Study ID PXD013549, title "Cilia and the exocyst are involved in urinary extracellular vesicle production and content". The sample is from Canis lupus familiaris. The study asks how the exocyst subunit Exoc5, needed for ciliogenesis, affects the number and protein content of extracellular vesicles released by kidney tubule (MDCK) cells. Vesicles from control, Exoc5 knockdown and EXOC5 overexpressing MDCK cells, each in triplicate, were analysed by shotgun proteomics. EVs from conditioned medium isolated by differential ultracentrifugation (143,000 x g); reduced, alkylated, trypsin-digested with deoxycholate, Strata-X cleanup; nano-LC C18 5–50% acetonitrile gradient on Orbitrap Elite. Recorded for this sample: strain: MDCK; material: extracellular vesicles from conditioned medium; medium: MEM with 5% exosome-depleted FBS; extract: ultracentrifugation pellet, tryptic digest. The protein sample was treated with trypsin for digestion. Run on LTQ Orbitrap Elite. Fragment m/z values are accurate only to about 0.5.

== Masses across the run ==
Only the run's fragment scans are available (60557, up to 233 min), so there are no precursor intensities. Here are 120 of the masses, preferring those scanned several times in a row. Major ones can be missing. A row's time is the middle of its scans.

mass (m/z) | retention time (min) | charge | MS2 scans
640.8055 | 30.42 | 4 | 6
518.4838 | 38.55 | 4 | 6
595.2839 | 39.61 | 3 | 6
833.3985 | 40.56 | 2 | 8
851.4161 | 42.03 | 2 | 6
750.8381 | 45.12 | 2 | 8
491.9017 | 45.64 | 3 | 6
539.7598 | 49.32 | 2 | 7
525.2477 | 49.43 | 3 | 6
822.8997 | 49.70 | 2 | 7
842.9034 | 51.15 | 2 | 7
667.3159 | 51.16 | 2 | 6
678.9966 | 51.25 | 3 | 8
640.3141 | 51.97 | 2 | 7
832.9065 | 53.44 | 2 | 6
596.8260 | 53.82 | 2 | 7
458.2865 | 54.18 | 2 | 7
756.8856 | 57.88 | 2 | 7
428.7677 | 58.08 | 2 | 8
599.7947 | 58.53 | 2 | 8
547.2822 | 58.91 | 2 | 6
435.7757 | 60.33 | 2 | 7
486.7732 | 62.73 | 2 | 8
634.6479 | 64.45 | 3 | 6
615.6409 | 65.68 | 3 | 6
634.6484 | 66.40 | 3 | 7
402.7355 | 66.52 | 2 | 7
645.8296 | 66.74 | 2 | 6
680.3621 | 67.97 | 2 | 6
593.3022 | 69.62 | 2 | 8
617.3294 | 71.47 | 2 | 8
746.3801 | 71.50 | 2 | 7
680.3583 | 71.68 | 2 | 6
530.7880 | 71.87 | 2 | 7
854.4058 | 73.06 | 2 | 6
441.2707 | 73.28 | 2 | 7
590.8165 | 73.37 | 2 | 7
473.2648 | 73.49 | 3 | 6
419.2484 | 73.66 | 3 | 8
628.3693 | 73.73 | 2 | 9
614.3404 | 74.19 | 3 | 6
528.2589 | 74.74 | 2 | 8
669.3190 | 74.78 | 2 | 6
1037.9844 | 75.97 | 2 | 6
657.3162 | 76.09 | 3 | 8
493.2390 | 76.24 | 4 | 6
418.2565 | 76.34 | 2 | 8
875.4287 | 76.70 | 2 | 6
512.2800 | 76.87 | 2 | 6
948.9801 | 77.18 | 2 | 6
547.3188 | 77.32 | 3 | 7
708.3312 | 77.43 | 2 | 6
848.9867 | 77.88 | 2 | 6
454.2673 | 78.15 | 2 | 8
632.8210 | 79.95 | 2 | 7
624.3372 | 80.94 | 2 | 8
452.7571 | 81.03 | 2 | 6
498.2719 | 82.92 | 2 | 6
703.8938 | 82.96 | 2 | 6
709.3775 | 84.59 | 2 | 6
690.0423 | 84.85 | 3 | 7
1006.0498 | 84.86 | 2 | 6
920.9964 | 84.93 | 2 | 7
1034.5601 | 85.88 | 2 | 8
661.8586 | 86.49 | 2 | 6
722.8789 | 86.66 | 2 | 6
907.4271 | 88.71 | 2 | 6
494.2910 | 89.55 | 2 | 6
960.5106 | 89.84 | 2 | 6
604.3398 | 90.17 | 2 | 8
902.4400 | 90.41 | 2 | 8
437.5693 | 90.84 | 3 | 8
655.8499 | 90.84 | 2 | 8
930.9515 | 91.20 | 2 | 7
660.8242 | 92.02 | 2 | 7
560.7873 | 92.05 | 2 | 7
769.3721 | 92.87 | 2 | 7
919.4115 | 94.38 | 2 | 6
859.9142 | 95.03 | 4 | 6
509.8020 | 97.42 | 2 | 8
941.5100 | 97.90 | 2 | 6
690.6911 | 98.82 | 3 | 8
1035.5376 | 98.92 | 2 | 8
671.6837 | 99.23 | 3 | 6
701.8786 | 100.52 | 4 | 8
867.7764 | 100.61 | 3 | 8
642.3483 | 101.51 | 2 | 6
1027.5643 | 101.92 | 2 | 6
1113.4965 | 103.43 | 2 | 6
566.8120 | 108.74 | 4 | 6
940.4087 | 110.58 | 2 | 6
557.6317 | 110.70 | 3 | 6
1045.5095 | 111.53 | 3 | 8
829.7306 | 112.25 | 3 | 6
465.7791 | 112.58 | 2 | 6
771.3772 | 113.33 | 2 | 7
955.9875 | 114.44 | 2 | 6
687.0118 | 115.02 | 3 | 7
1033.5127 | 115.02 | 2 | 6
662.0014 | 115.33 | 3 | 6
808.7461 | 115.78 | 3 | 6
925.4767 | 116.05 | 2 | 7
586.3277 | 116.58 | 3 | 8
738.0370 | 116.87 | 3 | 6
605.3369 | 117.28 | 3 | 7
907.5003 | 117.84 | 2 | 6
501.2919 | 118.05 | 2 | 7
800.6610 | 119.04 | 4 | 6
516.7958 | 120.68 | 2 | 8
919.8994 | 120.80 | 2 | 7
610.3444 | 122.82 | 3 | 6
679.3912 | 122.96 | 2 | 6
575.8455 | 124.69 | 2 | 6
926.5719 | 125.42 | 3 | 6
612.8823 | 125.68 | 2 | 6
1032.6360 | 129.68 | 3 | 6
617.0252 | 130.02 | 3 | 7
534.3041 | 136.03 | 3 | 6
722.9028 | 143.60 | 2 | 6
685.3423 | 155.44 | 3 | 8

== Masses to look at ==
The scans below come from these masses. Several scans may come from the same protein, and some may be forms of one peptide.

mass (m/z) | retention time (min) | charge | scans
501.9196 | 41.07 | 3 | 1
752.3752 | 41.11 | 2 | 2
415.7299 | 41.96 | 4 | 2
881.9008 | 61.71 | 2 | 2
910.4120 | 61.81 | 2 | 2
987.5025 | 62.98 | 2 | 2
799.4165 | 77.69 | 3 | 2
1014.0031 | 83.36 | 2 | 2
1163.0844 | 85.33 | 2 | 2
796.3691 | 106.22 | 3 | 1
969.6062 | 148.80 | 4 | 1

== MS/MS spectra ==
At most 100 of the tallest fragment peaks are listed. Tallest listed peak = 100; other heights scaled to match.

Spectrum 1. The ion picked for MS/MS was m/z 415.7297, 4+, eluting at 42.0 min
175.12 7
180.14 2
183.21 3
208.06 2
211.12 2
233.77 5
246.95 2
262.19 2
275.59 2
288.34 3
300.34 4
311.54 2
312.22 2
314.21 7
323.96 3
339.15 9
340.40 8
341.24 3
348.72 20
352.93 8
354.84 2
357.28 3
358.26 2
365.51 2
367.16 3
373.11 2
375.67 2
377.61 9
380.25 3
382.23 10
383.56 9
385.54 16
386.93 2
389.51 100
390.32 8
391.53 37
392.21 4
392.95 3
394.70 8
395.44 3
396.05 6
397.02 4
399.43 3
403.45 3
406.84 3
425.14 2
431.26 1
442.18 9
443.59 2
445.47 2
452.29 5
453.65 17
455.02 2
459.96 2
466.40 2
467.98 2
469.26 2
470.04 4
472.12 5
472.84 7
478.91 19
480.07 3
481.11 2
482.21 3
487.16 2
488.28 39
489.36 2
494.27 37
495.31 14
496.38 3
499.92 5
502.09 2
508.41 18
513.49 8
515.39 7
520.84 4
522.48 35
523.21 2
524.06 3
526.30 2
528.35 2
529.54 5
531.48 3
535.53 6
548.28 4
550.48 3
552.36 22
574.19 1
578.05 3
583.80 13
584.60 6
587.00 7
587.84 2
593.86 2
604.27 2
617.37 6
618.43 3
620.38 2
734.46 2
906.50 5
Putative IDs:
- VTRHPISDHEVTLR	confident
Fragment matches: 175.12 = y1, 288.34 = y2, 488.28 = y4, 617.37 = y5, 377.61 = y6++, 478.91 = y8++, 583.80 = y10++, 494.27 = b4, 906.50 = b8, 453.65 = b8++, 522.48 = b9++, 348.72 = b9+++, 391.53 = b10+++, 339.15 = b3-H2O, 513.49 = b9-H2O++, 389.51 = y3 or y10+++, 489.36 = y4 M+1, 495.31 = b4 M+1

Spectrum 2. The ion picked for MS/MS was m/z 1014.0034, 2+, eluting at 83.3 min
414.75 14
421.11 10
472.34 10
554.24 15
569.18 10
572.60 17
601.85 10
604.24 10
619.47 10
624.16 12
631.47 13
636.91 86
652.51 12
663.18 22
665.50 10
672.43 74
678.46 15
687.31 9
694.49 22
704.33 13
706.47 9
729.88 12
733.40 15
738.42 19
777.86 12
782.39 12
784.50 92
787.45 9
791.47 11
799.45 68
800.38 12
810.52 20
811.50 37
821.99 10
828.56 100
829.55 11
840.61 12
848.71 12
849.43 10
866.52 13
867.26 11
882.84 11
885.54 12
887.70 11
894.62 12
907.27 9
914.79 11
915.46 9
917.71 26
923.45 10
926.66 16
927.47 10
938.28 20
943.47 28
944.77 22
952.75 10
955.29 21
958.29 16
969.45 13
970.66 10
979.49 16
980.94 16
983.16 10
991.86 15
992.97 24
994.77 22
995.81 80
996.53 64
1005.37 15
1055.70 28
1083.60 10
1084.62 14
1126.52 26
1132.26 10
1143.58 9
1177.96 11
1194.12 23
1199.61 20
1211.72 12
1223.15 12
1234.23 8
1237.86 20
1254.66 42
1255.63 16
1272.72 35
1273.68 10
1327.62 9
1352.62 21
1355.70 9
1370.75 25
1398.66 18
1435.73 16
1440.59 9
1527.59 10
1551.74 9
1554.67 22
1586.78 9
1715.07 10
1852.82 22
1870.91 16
Putative IDs:
- ALQQQADEAEDRAQGLQR	confident
Fragment matches: 672.43 = y6, 828.56 = y7, 943.47 = y8, 1143.58 = y10, 1272.72 = y11, 636.91 = y11++, 694.49 = y12++, 729.88 = y13++, 1586.78 = y14, 569.18 = b5, 955.29 = b9, 1084.62 = b10, 1199.61 = b11, 1355.70 = b12, 1554.67 = b14, 1852.82 = b17, 810.52 = y7-H2O, 811.50 = y7-NH3, 1126.52 = y10-NH3, 738.42 = b7-NH3, 866.52 = b8-H2O, 867.26 = b8-NH3, 829.55 = y7 M+1, 1273.68 = y11 M+1

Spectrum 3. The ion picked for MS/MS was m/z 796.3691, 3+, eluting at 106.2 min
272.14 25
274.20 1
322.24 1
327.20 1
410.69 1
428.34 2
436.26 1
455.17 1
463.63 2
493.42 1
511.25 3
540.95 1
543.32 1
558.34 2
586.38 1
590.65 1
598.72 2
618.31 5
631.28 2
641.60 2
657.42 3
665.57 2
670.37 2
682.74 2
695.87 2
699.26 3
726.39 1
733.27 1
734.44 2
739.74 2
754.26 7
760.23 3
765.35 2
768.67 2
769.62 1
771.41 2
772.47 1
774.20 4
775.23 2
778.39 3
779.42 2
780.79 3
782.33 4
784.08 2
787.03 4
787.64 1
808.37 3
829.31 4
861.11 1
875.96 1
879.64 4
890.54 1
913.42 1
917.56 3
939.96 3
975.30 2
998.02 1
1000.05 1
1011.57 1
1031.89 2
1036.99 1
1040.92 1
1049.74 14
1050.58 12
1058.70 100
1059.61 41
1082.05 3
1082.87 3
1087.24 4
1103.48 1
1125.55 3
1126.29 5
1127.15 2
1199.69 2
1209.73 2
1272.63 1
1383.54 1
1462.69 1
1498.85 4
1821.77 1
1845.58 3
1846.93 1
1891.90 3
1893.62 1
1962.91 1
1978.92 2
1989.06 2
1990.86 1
Putative IDs:
- HSAVDFGDLEQLADSGSDRDPR	fairly confident
Fragment matches: 272.14 = y2, 1082.05 = y20++, 1125.55 = y21++, 657.42 = b6, 829.31 = b8, 1199.69 = b11, 1498.85 = b14, 1058.70 = b20++, 1049.74 = b20-H2O++

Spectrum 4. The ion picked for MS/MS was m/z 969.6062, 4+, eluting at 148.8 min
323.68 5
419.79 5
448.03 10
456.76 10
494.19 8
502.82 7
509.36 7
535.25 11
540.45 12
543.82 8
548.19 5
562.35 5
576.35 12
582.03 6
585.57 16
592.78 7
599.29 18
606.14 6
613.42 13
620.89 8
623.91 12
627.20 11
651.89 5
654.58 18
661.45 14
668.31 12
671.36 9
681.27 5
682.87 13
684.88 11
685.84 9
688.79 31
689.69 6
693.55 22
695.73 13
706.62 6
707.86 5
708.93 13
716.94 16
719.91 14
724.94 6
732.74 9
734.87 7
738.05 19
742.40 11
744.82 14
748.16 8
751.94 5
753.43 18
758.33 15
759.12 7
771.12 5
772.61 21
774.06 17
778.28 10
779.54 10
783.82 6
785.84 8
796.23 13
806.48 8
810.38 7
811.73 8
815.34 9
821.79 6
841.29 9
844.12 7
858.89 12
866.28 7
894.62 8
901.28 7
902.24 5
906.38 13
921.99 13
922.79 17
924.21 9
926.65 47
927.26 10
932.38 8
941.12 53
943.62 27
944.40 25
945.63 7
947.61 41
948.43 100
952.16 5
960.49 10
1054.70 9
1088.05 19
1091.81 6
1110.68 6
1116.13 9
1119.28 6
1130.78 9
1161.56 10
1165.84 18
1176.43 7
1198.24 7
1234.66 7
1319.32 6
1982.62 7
Putative IDs: none found

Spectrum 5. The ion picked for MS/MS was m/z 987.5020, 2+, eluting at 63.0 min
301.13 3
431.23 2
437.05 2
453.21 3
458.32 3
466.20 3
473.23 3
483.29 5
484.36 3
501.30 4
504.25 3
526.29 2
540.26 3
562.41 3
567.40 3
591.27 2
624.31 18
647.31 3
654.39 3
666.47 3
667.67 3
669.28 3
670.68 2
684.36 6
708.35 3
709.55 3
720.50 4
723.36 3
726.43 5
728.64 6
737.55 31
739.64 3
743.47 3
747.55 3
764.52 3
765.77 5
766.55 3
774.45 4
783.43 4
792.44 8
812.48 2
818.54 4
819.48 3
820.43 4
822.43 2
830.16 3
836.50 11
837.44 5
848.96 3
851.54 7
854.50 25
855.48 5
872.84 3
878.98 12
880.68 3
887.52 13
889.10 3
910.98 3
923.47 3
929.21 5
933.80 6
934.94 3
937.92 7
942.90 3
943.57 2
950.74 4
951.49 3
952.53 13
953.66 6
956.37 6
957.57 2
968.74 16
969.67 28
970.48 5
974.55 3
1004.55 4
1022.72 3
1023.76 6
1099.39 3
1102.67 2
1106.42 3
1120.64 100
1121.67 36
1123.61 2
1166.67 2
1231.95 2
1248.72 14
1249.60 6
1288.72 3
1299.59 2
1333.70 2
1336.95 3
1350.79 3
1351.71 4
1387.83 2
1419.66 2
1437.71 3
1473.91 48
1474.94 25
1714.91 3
Putative IDs:
- VTN[Deamidated]GQPQQPATGAVSGGYIK	fairly confident
Fragment matches: 624.31 = y6, 851.54 = y9, 952.53 = y10, 1120.64 = y12, 1248.72 = y13, 1473.91 = y15, 737.55 = y15++, 887.52 = y18++, 501.30 = b5, 726.43 = b7, 854.50 = b8, 1123.61 = b11, 1350.79 = b14, 1437.71 = b15, 1714.91 = b18, 1102.67 = y12-H2O, 483.29 = b5-H2O, 708.35 = b7-H2O, 836.50 = b8-H2O, 1004.55 = b10-H2O, 1333.70 = b14-NH3, 1419.66 = b15-H2O, 473.23 = a5, 923.47 = a9, 855.48 = b8 M+1, 953.66 = y10 M+1, 1121.67 = y12 M+1, 1249.60 = y13 M+1, 1474.94 = y15 M+1

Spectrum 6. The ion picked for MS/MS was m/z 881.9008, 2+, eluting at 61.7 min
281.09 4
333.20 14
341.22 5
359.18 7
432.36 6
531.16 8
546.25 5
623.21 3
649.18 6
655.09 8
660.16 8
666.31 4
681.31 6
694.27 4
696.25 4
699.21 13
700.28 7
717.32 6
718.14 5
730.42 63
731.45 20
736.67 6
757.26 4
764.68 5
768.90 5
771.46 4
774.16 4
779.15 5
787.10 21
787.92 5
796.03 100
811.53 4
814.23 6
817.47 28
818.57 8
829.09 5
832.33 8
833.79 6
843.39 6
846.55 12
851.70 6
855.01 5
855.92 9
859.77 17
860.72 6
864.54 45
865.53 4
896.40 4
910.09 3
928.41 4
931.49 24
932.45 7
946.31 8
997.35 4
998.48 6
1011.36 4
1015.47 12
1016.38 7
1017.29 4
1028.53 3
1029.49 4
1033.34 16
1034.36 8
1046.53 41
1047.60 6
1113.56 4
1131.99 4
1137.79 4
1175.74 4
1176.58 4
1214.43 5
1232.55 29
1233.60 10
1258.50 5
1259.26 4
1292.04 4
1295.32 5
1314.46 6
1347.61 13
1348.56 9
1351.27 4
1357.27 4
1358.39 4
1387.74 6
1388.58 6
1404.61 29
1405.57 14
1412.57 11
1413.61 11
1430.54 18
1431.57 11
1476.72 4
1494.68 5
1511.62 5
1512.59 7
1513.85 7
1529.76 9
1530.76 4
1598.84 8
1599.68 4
Putative IDs:
- ATWGDGEDNSPSNVVSK	confident
Fragment matches: 333.20 = y3, 432.36 = y4, 546.25 = y5, 730.42 = y7, 817.47 = y8, 931.49 = y9, 1046.53 = y10, 1232.55 = y12, 1347.61 = y13, 1404.61 = y14, 796.03 = y15++, 846.55 = y16++, 359.18 = b3, 531.16 = b5, 717.32 = b7, 832.33 = b8, 946.31 = b9, 1033.34 = b10, 1430.54 = b14, 1529.76 = b15, 1028.53 = y10-H2O, 1029.49 = y10-NH3, 787.10 = y15-H2O++, 341.22 = b3-H2O, 699.21 = b7-H2O, 814.23 = b8-H2O, 928.41 = b9-H2O, 1015.47 = b10-H2O, 1314.46 = b13-NH3, 1412.57 = b14-H2O, 1413.61 = b14-NH3, 1511.62 = b15-H2O, 1512.59 = b15-NH3, 731.45 = y7 M+1, 818.57 = y8 M+1, 932.45 = y9 M+1, 1034.36 = b10 M+1, 1047.60 = y10 M+1, 1233.60 = y12 M+1, 1348.56 = y13 M+1, 1405.57 = y14 M+1, 1431.57 = b14 M+1, 1530.76 = b15 M+1

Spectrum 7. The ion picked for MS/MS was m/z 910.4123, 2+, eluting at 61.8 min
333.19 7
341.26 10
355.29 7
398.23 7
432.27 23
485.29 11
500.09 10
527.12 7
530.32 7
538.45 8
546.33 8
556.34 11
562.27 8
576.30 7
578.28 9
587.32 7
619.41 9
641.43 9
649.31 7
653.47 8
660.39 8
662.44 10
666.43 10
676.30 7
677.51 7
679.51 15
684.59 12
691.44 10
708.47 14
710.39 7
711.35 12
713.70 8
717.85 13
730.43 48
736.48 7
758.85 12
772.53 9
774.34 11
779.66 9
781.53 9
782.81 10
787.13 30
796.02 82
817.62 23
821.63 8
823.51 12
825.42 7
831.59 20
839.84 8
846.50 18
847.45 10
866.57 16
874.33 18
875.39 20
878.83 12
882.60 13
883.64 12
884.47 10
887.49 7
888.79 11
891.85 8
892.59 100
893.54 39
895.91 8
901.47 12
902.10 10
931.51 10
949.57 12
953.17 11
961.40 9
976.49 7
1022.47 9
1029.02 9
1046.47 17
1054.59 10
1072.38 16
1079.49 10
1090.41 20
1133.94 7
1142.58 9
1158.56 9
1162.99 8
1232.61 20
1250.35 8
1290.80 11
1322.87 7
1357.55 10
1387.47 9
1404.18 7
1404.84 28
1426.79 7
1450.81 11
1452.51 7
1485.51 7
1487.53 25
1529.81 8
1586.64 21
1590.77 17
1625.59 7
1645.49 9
Compared with scan 6, the neutral mass is about 57.02 Da heavier. Recurring here: that scan's y4, y5, y7, y9, y10, y12, y15++ and y16++. Shifted by that mass: that scan's b7 to 774.34, b10 to 1090.41, b14 to 1487.53, b15 to 1586.64.
Putative IDs:
- [Carbamidomethyl]-ATWGDGEDNSPSNVVSK	fairly confident
Fragment matches: 333.19 = y3, 432.27 = y4, 546.33 = y5, 730.43 = y7, 931.51 = y9, 1046.47 = y10, 1232.61 = y12, 1590.77 = y15, 796.02 = y15++, 846.50 = y16++, 774.34 = b7, 1090.41 = b10, 1487.53 = b14, 1586.64 = b15, 1158.56 = y11-NH3, 787.13 = y15-H2O++, 398.23 = b3-H2O, 1072.38 = b10-H2O, 901.47 = prec-H2O++

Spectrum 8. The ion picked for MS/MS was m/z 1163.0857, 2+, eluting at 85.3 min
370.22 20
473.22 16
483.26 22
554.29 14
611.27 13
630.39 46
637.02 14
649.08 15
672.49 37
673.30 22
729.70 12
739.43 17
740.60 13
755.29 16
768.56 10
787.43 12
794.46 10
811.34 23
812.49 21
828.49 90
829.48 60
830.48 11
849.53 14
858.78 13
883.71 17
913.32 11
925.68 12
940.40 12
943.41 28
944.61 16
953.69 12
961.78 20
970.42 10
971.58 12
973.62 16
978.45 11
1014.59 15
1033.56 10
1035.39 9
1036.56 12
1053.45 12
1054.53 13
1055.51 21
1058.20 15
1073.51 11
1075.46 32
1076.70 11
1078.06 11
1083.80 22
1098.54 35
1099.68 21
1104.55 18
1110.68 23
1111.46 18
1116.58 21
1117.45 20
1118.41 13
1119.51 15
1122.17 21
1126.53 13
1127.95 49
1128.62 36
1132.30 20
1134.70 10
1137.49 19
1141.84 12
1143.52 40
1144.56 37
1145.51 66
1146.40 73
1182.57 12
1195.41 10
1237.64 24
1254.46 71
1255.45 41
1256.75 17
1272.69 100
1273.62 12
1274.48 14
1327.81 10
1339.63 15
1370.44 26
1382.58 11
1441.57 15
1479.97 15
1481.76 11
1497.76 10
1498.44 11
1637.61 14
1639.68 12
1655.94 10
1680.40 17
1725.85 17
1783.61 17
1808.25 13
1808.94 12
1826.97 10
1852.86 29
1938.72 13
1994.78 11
Relative to scan 2, the neutral mass is about 298.16 Da heavier. Recurring here: that scan's y6, y7, y8, y10, y11 and y11++. Shifted by that mass: that scan's b10 to 1382.58 (b12 here), b11 to 1497.76 (b13 here), b14 to 1852.86 (b16 here).
Putative IDs:
- [Carbamidomethyl]-IQALQQQADEAEDRAQGLQR	fairly confident
Fragment matches: 473.22 = y4, 672.49 = y6, 828.49 = y7, 943.41 = y8, 1143.52 = y10, 1272.69 = y11, 637.02 = y11++, 978.45 = y17++, 1078.06 = y19++, 370.22 = b3, 483.26 = b4, 611.27 = b5, 739.43 = b6, 1053.45 = b9, 1182.57 = b10, 1382.58 = b12, 1497.76 = b13, 1852.86 = b16, 811.34 = y7-NH3, 1054.53 = y9-H2O, 1055.51 = y9-NH3, 1126.53 = y10-NH3, 849.53 = b7-H2O, 1035.39 = b9-H2O, 1036.56 = b9-NH3, 829.48 = y7 M+1, 1144.56 = y10 M+1, 1273.62 = y11 M+1

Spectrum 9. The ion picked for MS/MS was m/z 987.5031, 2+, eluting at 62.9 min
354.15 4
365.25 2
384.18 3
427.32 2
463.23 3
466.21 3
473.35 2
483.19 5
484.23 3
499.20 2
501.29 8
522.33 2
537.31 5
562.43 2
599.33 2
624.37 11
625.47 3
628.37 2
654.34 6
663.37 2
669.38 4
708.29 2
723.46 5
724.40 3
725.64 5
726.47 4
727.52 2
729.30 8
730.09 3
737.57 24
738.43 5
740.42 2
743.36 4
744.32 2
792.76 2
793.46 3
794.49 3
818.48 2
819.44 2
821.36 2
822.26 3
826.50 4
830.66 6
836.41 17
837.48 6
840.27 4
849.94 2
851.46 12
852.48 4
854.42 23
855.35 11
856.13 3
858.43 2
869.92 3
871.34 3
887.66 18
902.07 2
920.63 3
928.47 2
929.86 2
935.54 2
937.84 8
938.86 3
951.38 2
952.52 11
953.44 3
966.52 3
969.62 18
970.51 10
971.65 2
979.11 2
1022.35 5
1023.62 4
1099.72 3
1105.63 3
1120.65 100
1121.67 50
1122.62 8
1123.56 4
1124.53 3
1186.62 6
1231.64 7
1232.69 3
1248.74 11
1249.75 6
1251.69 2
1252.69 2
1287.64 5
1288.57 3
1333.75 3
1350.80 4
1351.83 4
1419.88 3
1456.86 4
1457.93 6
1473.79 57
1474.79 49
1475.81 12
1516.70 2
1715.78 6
Same precursor as scan 5 and at about the same time. Recurring here: scan 5's y6, y9, y10, y12, y13, y15, y15++ and y18++.
Putative IDs:
- VTN[Deamidated]GQPQQPATGAVSGGYIK	fairly confident
- VTNGQ[Deamidated]PQQPATGAVSGGYIK	doubtful
Same sequence; the site is what is uncertain.
Fragment matches (first sequence): 537.31 = y5, 624.37 = y6, 723.46 = y7, 794.49 = y8, 851.46 = y9, 952.52 = y10, 1023.62 = y11, 1120.65 = y12, 1248.74 = y13, 1473.79 = y15, 737.57 = y15++, 887.66 = y18++, 937.84 = y19++, 501.29 = b5, 854.42 = b8, 951.38 = b9, 1123.56 = b11, 1251.69 = b13, 1350.80 = b14, 463.23 = y4-NH3, 935.54 = y10-NH3, 1231.64 = y13-NH3, 1456.86 = y15-NH3, 483.19 = b5-H2O, 708.29 = b7-H2O, 836.41 = b8-H2O, 1105.63 = b11-H2O, 1333.75 = b14-NH3, 473.35 = a5, 826.50 = a8, 625.47 = y6 M+1, 852.48 = y9 M+1, 855.35 = b8 M+1, 953.44 = y10 M+1, 1121.67 = y12 M+1, 1124.53 = b11 M+1, 1232.69 = y13-NH3 M+1, 1249.75 = y13 M+1, 1252.69 = b13 M+1, 1351.83 = b14 M+1, 1474.79 = y15 M+1

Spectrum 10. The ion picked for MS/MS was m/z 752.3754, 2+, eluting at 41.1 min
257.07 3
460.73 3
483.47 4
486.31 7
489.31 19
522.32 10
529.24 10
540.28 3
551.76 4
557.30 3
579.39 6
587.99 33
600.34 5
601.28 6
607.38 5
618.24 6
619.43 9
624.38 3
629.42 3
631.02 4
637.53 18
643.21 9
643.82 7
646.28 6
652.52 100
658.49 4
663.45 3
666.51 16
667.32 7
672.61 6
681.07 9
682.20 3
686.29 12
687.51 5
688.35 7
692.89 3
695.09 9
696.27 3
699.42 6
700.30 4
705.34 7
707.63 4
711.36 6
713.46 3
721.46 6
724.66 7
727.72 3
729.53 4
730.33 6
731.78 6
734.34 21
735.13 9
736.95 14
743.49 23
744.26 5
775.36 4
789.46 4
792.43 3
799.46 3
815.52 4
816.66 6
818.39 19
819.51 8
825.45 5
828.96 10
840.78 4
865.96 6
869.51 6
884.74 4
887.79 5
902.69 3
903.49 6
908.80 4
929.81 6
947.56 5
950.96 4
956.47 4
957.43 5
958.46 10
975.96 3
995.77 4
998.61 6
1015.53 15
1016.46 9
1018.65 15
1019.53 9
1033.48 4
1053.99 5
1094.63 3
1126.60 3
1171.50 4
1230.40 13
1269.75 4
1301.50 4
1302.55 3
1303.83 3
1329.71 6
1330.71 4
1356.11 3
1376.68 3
Putative IDs:
- AEERAELSESQVR	confident
Fragment matches: 489.31 = y4, 618.24 = y5, 705.34 = y6, 818.39 = y7, 947.56 = y8, 1018.65 = y9, 587.99 = y10++, 652.52 = y11++, 486.31 = b4, 557.30 = b5, 686.29 = b6, 799.46 = b7, 1015.53 = b9, 1230.40 = b11, 1329.71 = b12, 600.34 = y5-H2O, 601.28 = y5-NH3, 688.35 = y6-NH3, 540.28 = b5-NH3, 529.24 = a5, 743.49 = prec-H2O++, 819.51 = y7 M+1, 1016.46 = b9 M+1, 1019.53 = y9 M+1, 1330.71 = b12 M+1

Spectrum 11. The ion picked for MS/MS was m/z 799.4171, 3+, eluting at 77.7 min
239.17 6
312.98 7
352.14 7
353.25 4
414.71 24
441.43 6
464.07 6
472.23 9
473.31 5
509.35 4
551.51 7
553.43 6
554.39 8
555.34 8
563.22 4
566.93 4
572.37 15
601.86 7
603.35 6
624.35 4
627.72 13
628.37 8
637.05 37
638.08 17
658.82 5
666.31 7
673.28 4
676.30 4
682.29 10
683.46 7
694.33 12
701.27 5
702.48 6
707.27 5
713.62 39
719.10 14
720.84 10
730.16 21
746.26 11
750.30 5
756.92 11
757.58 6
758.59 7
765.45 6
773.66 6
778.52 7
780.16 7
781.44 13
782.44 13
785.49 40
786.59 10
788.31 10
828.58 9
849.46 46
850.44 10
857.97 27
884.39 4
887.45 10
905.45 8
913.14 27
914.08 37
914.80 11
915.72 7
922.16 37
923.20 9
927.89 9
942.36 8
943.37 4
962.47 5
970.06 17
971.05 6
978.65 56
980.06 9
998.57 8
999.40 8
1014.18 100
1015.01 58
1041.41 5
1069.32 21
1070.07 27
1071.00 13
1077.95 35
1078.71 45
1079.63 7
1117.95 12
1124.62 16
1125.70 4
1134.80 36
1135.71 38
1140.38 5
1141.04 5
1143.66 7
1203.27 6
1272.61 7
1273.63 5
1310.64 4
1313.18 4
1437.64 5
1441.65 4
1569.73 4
Compared with scan 8, this peptide measures about 71.07 Da heavier. The peaks in common include that scan's y7, y10, y11, y11++, y17++ and y19++. Shifted by that mass: that scan's b3 to 441.43 (b4 here), b4 to 554.39 (b5 here), b5 to 682.29 (b6 here), b9 to 1124.62 (b10 here).
Putative IDs:
- KIQALQQQADEAEDRAQGLQR	confident
Fragment matches: 828.58 = y7, 414.71 = y7++, 472.23 = y8++, 1143.66 = y10, 1272.61 = y11, 637.05 = y11++, 694.33 = y12++, 730.16 = y13++, 857.97 = y15++, 922.16 = y16++, 978.65 = y17++, 1014.18 = y18++, 1077.95 = y19++, 1134.80 = y20++, 756.92 = y20+++, 441.43 = b4, 554.39 = b5, 682.29 = b6, 1124.62 = b10, 962.47 = b17++, 720.84 = y13-H2O++, 913.14 = y16-H2O++, 352.14 = b3-H2O, 782.44 = a7, 572.37 = y10++ or y15+++, 627.72 = b11++ or y11-H2O++, 1125.70 = b10 M+1, 1273.63 = y11 M+1

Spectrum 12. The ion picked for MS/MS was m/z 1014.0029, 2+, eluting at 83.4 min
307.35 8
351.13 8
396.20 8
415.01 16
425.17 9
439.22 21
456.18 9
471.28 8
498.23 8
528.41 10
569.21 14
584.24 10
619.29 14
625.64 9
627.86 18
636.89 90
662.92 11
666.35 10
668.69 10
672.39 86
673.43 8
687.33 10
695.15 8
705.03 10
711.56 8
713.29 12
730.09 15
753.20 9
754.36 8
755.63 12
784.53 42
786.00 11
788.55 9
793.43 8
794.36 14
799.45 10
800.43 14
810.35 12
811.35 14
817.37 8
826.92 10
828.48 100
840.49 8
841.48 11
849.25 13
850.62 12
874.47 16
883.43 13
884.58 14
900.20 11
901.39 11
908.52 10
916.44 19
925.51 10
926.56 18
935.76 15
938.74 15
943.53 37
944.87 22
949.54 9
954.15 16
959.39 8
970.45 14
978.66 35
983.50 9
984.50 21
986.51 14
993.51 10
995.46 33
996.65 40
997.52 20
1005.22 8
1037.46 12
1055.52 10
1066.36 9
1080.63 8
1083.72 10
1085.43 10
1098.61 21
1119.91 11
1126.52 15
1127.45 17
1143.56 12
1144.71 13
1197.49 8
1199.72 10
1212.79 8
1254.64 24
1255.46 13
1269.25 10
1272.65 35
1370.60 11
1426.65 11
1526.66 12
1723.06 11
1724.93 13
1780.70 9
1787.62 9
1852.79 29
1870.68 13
Same precursor as scan 2 and at about the same time. The peaks in common include scan 2's b17, y6, y7, y8, y10, y11, y11++ and y13++.
Putative IDs:
- ALQQQADEAEDRAQGLQR	confident
Fragment matches: 672.39 = y6, 828.48 = y7, 943.53 = y8, 1143.56 = y10, 1272.65 = y11, 636.89 = y11++, 730.09 = y13++, 978.66 = y17++, 569.21 = b5, 1426.65 = b13, 1724.93 = b16, 1852.79 = b17, 925.51 = y8-H2O, 1055.52 = y9-NH3, 1254.64 = y11-H2O, 1370.60 = y12-NH3, 1005.22 = prec-H2O++, 673.43 = y6 M+1, 1255.46 = y11-H2O M+1

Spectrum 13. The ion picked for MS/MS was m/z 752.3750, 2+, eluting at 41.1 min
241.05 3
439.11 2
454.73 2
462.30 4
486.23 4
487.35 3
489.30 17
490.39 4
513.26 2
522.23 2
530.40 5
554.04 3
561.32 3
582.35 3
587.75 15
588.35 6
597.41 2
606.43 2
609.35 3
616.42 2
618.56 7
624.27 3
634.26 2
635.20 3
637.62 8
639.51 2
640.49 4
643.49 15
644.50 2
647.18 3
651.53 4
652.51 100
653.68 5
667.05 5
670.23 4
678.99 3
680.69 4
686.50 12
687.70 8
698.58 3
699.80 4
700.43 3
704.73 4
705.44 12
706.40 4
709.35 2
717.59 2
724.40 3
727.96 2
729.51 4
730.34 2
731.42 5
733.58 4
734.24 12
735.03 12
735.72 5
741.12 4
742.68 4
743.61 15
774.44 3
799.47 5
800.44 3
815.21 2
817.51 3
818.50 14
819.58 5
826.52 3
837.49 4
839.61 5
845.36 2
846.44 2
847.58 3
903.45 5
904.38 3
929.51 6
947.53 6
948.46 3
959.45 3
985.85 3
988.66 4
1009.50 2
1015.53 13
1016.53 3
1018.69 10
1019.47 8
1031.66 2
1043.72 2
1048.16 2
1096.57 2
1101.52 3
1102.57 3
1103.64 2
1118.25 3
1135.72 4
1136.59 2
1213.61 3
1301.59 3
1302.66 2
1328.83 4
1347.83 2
The same precursor as scan 10 and at about the same time. Recurring here: that scan's b9, y4, y6, y7, y8, y9, y10++ and y11++.
Putative IDs:
- AEERAELSESQVR	confident
Fragment matches: 489.30 = y4, 705.44 = y6, 818.50 = y7, 947.53 = y8, 1018.69 = y9, 587.75 = y10++, 652.51 = y11++, 486.23 = b4, 686.50 = b6, 799.47 = b7, 1015.53 = b9, 1102.57 = b10, 929.51 = y8-H2O, 643.49 = y11-H2O++, 1213.61 = b11-NH3, 743.61 = prec-H2O++, 490.39 = y4 M+1, 706.40 = y6 M+1, 819.58 = y7 M+1, 948.46 = y8 M+1, 1016.53 = b9 M+1, 1103.64 = b10 M+1

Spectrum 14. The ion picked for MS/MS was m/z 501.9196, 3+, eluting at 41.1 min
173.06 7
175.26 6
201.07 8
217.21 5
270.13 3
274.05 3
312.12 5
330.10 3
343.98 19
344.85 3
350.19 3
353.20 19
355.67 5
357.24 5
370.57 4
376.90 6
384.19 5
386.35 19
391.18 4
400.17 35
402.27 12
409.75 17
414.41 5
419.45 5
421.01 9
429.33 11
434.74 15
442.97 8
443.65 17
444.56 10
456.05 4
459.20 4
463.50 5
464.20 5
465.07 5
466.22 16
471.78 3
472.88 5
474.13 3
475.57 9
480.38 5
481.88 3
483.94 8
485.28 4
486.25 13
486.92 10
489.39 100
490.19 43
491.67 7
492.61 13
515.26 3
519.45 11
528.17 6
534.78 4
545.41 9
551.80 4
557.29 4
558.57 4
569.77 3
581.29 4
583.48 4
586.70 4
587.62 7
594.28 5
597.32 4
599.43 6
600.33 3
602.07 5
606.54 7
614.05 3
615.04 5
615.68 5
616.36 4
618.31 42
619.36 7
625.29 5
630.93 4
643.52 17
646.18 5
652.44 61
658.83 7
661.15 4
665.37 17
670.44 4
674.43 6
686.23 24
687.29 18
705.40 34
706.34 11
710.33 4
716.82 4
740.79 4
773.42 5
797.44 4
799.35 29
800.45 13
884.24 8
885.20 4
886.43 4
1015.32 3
Same neutral mass as scan 10, in a different charge state and at about the same time. The peaks in common include scan 10's b4, b5, b6, b7, y4, y5, y6 and y11++.
Putative IDs:
- AEERAELSESQVR	confident
Fragment matches: 402.27 = y3, 489.39 = y4, 618.31 = y5, 705.40 = y6, 353.20 = y6++, 409.75 = y7++, 652.44 = y11++, 201.07 = b2, 330.10 = b3, 486.25 = b4, 557.29 = b5, 686.23 = b6, 343.98 = b6++, 799.35 = b7, 400.17 = b7++, 886.43 = b8, 443.65 = b8++, 551.80 = b10++, 665.37 = b12++, 643.52 = y11-H2O++, 312.12 = b3-H2O, 434.74 = b8-H2O++, 619.36 = y5 M+1, 706.34 = y6 M+1, 800.45 = b7 M+1

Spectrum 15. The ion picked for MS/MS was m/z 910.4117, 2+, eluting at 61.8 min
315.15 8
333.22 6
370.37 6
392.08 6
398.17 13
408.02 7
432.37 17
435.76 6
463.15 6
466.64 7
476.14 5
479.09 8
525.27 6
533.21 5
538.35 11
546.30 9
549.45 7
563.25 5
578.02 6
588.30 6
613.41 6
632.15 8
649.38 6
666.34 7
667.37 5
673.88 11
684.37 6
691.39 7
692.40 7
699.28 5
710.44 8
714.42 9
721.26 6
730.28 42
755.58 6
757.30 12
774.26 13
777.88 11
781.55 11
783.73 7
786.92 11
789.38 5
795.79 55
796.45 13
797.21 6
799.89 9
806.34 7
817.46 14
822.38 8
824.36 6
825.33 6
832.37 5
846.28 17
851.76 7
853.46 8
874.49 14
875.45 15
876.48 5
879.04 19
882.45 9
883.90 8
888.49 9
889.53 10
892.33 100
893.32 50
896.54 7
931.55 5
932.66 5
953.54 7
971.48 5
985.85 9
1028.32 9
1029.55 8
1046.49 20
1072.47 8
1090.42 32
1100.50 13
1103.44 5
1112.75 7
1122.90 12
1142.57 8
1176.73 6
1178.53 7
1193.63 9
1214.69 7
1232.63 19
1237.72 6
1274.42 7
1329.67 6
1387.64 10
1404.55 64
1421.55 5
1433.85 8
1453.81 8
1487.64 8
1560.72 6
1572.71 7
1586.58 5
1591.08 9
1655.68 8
Putative IDs: unknown

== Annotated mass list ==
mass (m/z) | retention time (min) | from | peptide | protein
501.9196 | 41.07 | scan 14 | AEERAELSESQVR | a variant or close relative of TPM3
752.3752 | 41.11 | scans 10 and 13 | AEERAELSESQVR | a variant or close relative of TPM3
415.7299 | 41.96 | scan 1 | VTRHPISDHEVTLR | DLA88
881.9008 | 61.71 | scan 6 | ATWGDGEDNSPSNVVSK | SNAP23
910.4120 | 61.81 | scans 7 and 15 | [Carbamidomethyl]-ATWGDGEDNSPSNVVSK | SNAP23
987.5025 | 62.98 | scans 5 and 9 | VTN[Deamidated]GQPQQPATGAVSGGYIK | SNAP23
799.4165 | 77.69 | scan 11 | KIQALQQQADEAEDRAQGLQR | a variant or close relative of TPM3
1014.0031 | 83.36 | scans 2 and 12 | ALQQQADEAEDRAQGLQR | a variant or close relative of TPM3
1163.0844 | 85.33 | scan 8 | [Carbamidomethyl]-IQALQQQADEAEDRAQGLQR | a variant or close relative of TPM3
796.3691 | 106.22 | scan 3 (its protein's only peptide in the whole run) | HSAVDFGDLEQLADSGSDRDPR | CAV2 (rests on one peptide)
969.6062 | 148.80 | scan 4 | unknown | -

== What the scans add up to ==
- Scans 2, 8, 10, 11, 12, 13 and 14: 4 peptides of Tropomyosin 3 (TPM3, A0A8I3NRI7) or of its close relatives.
- Scans 5, 6, 7 and 9: 2 peptides of Synaptosomal-associated protein (SNAP23, A0A8C0RQF5). These scans cover residues 101-117 and 122-141 of its 211 residues.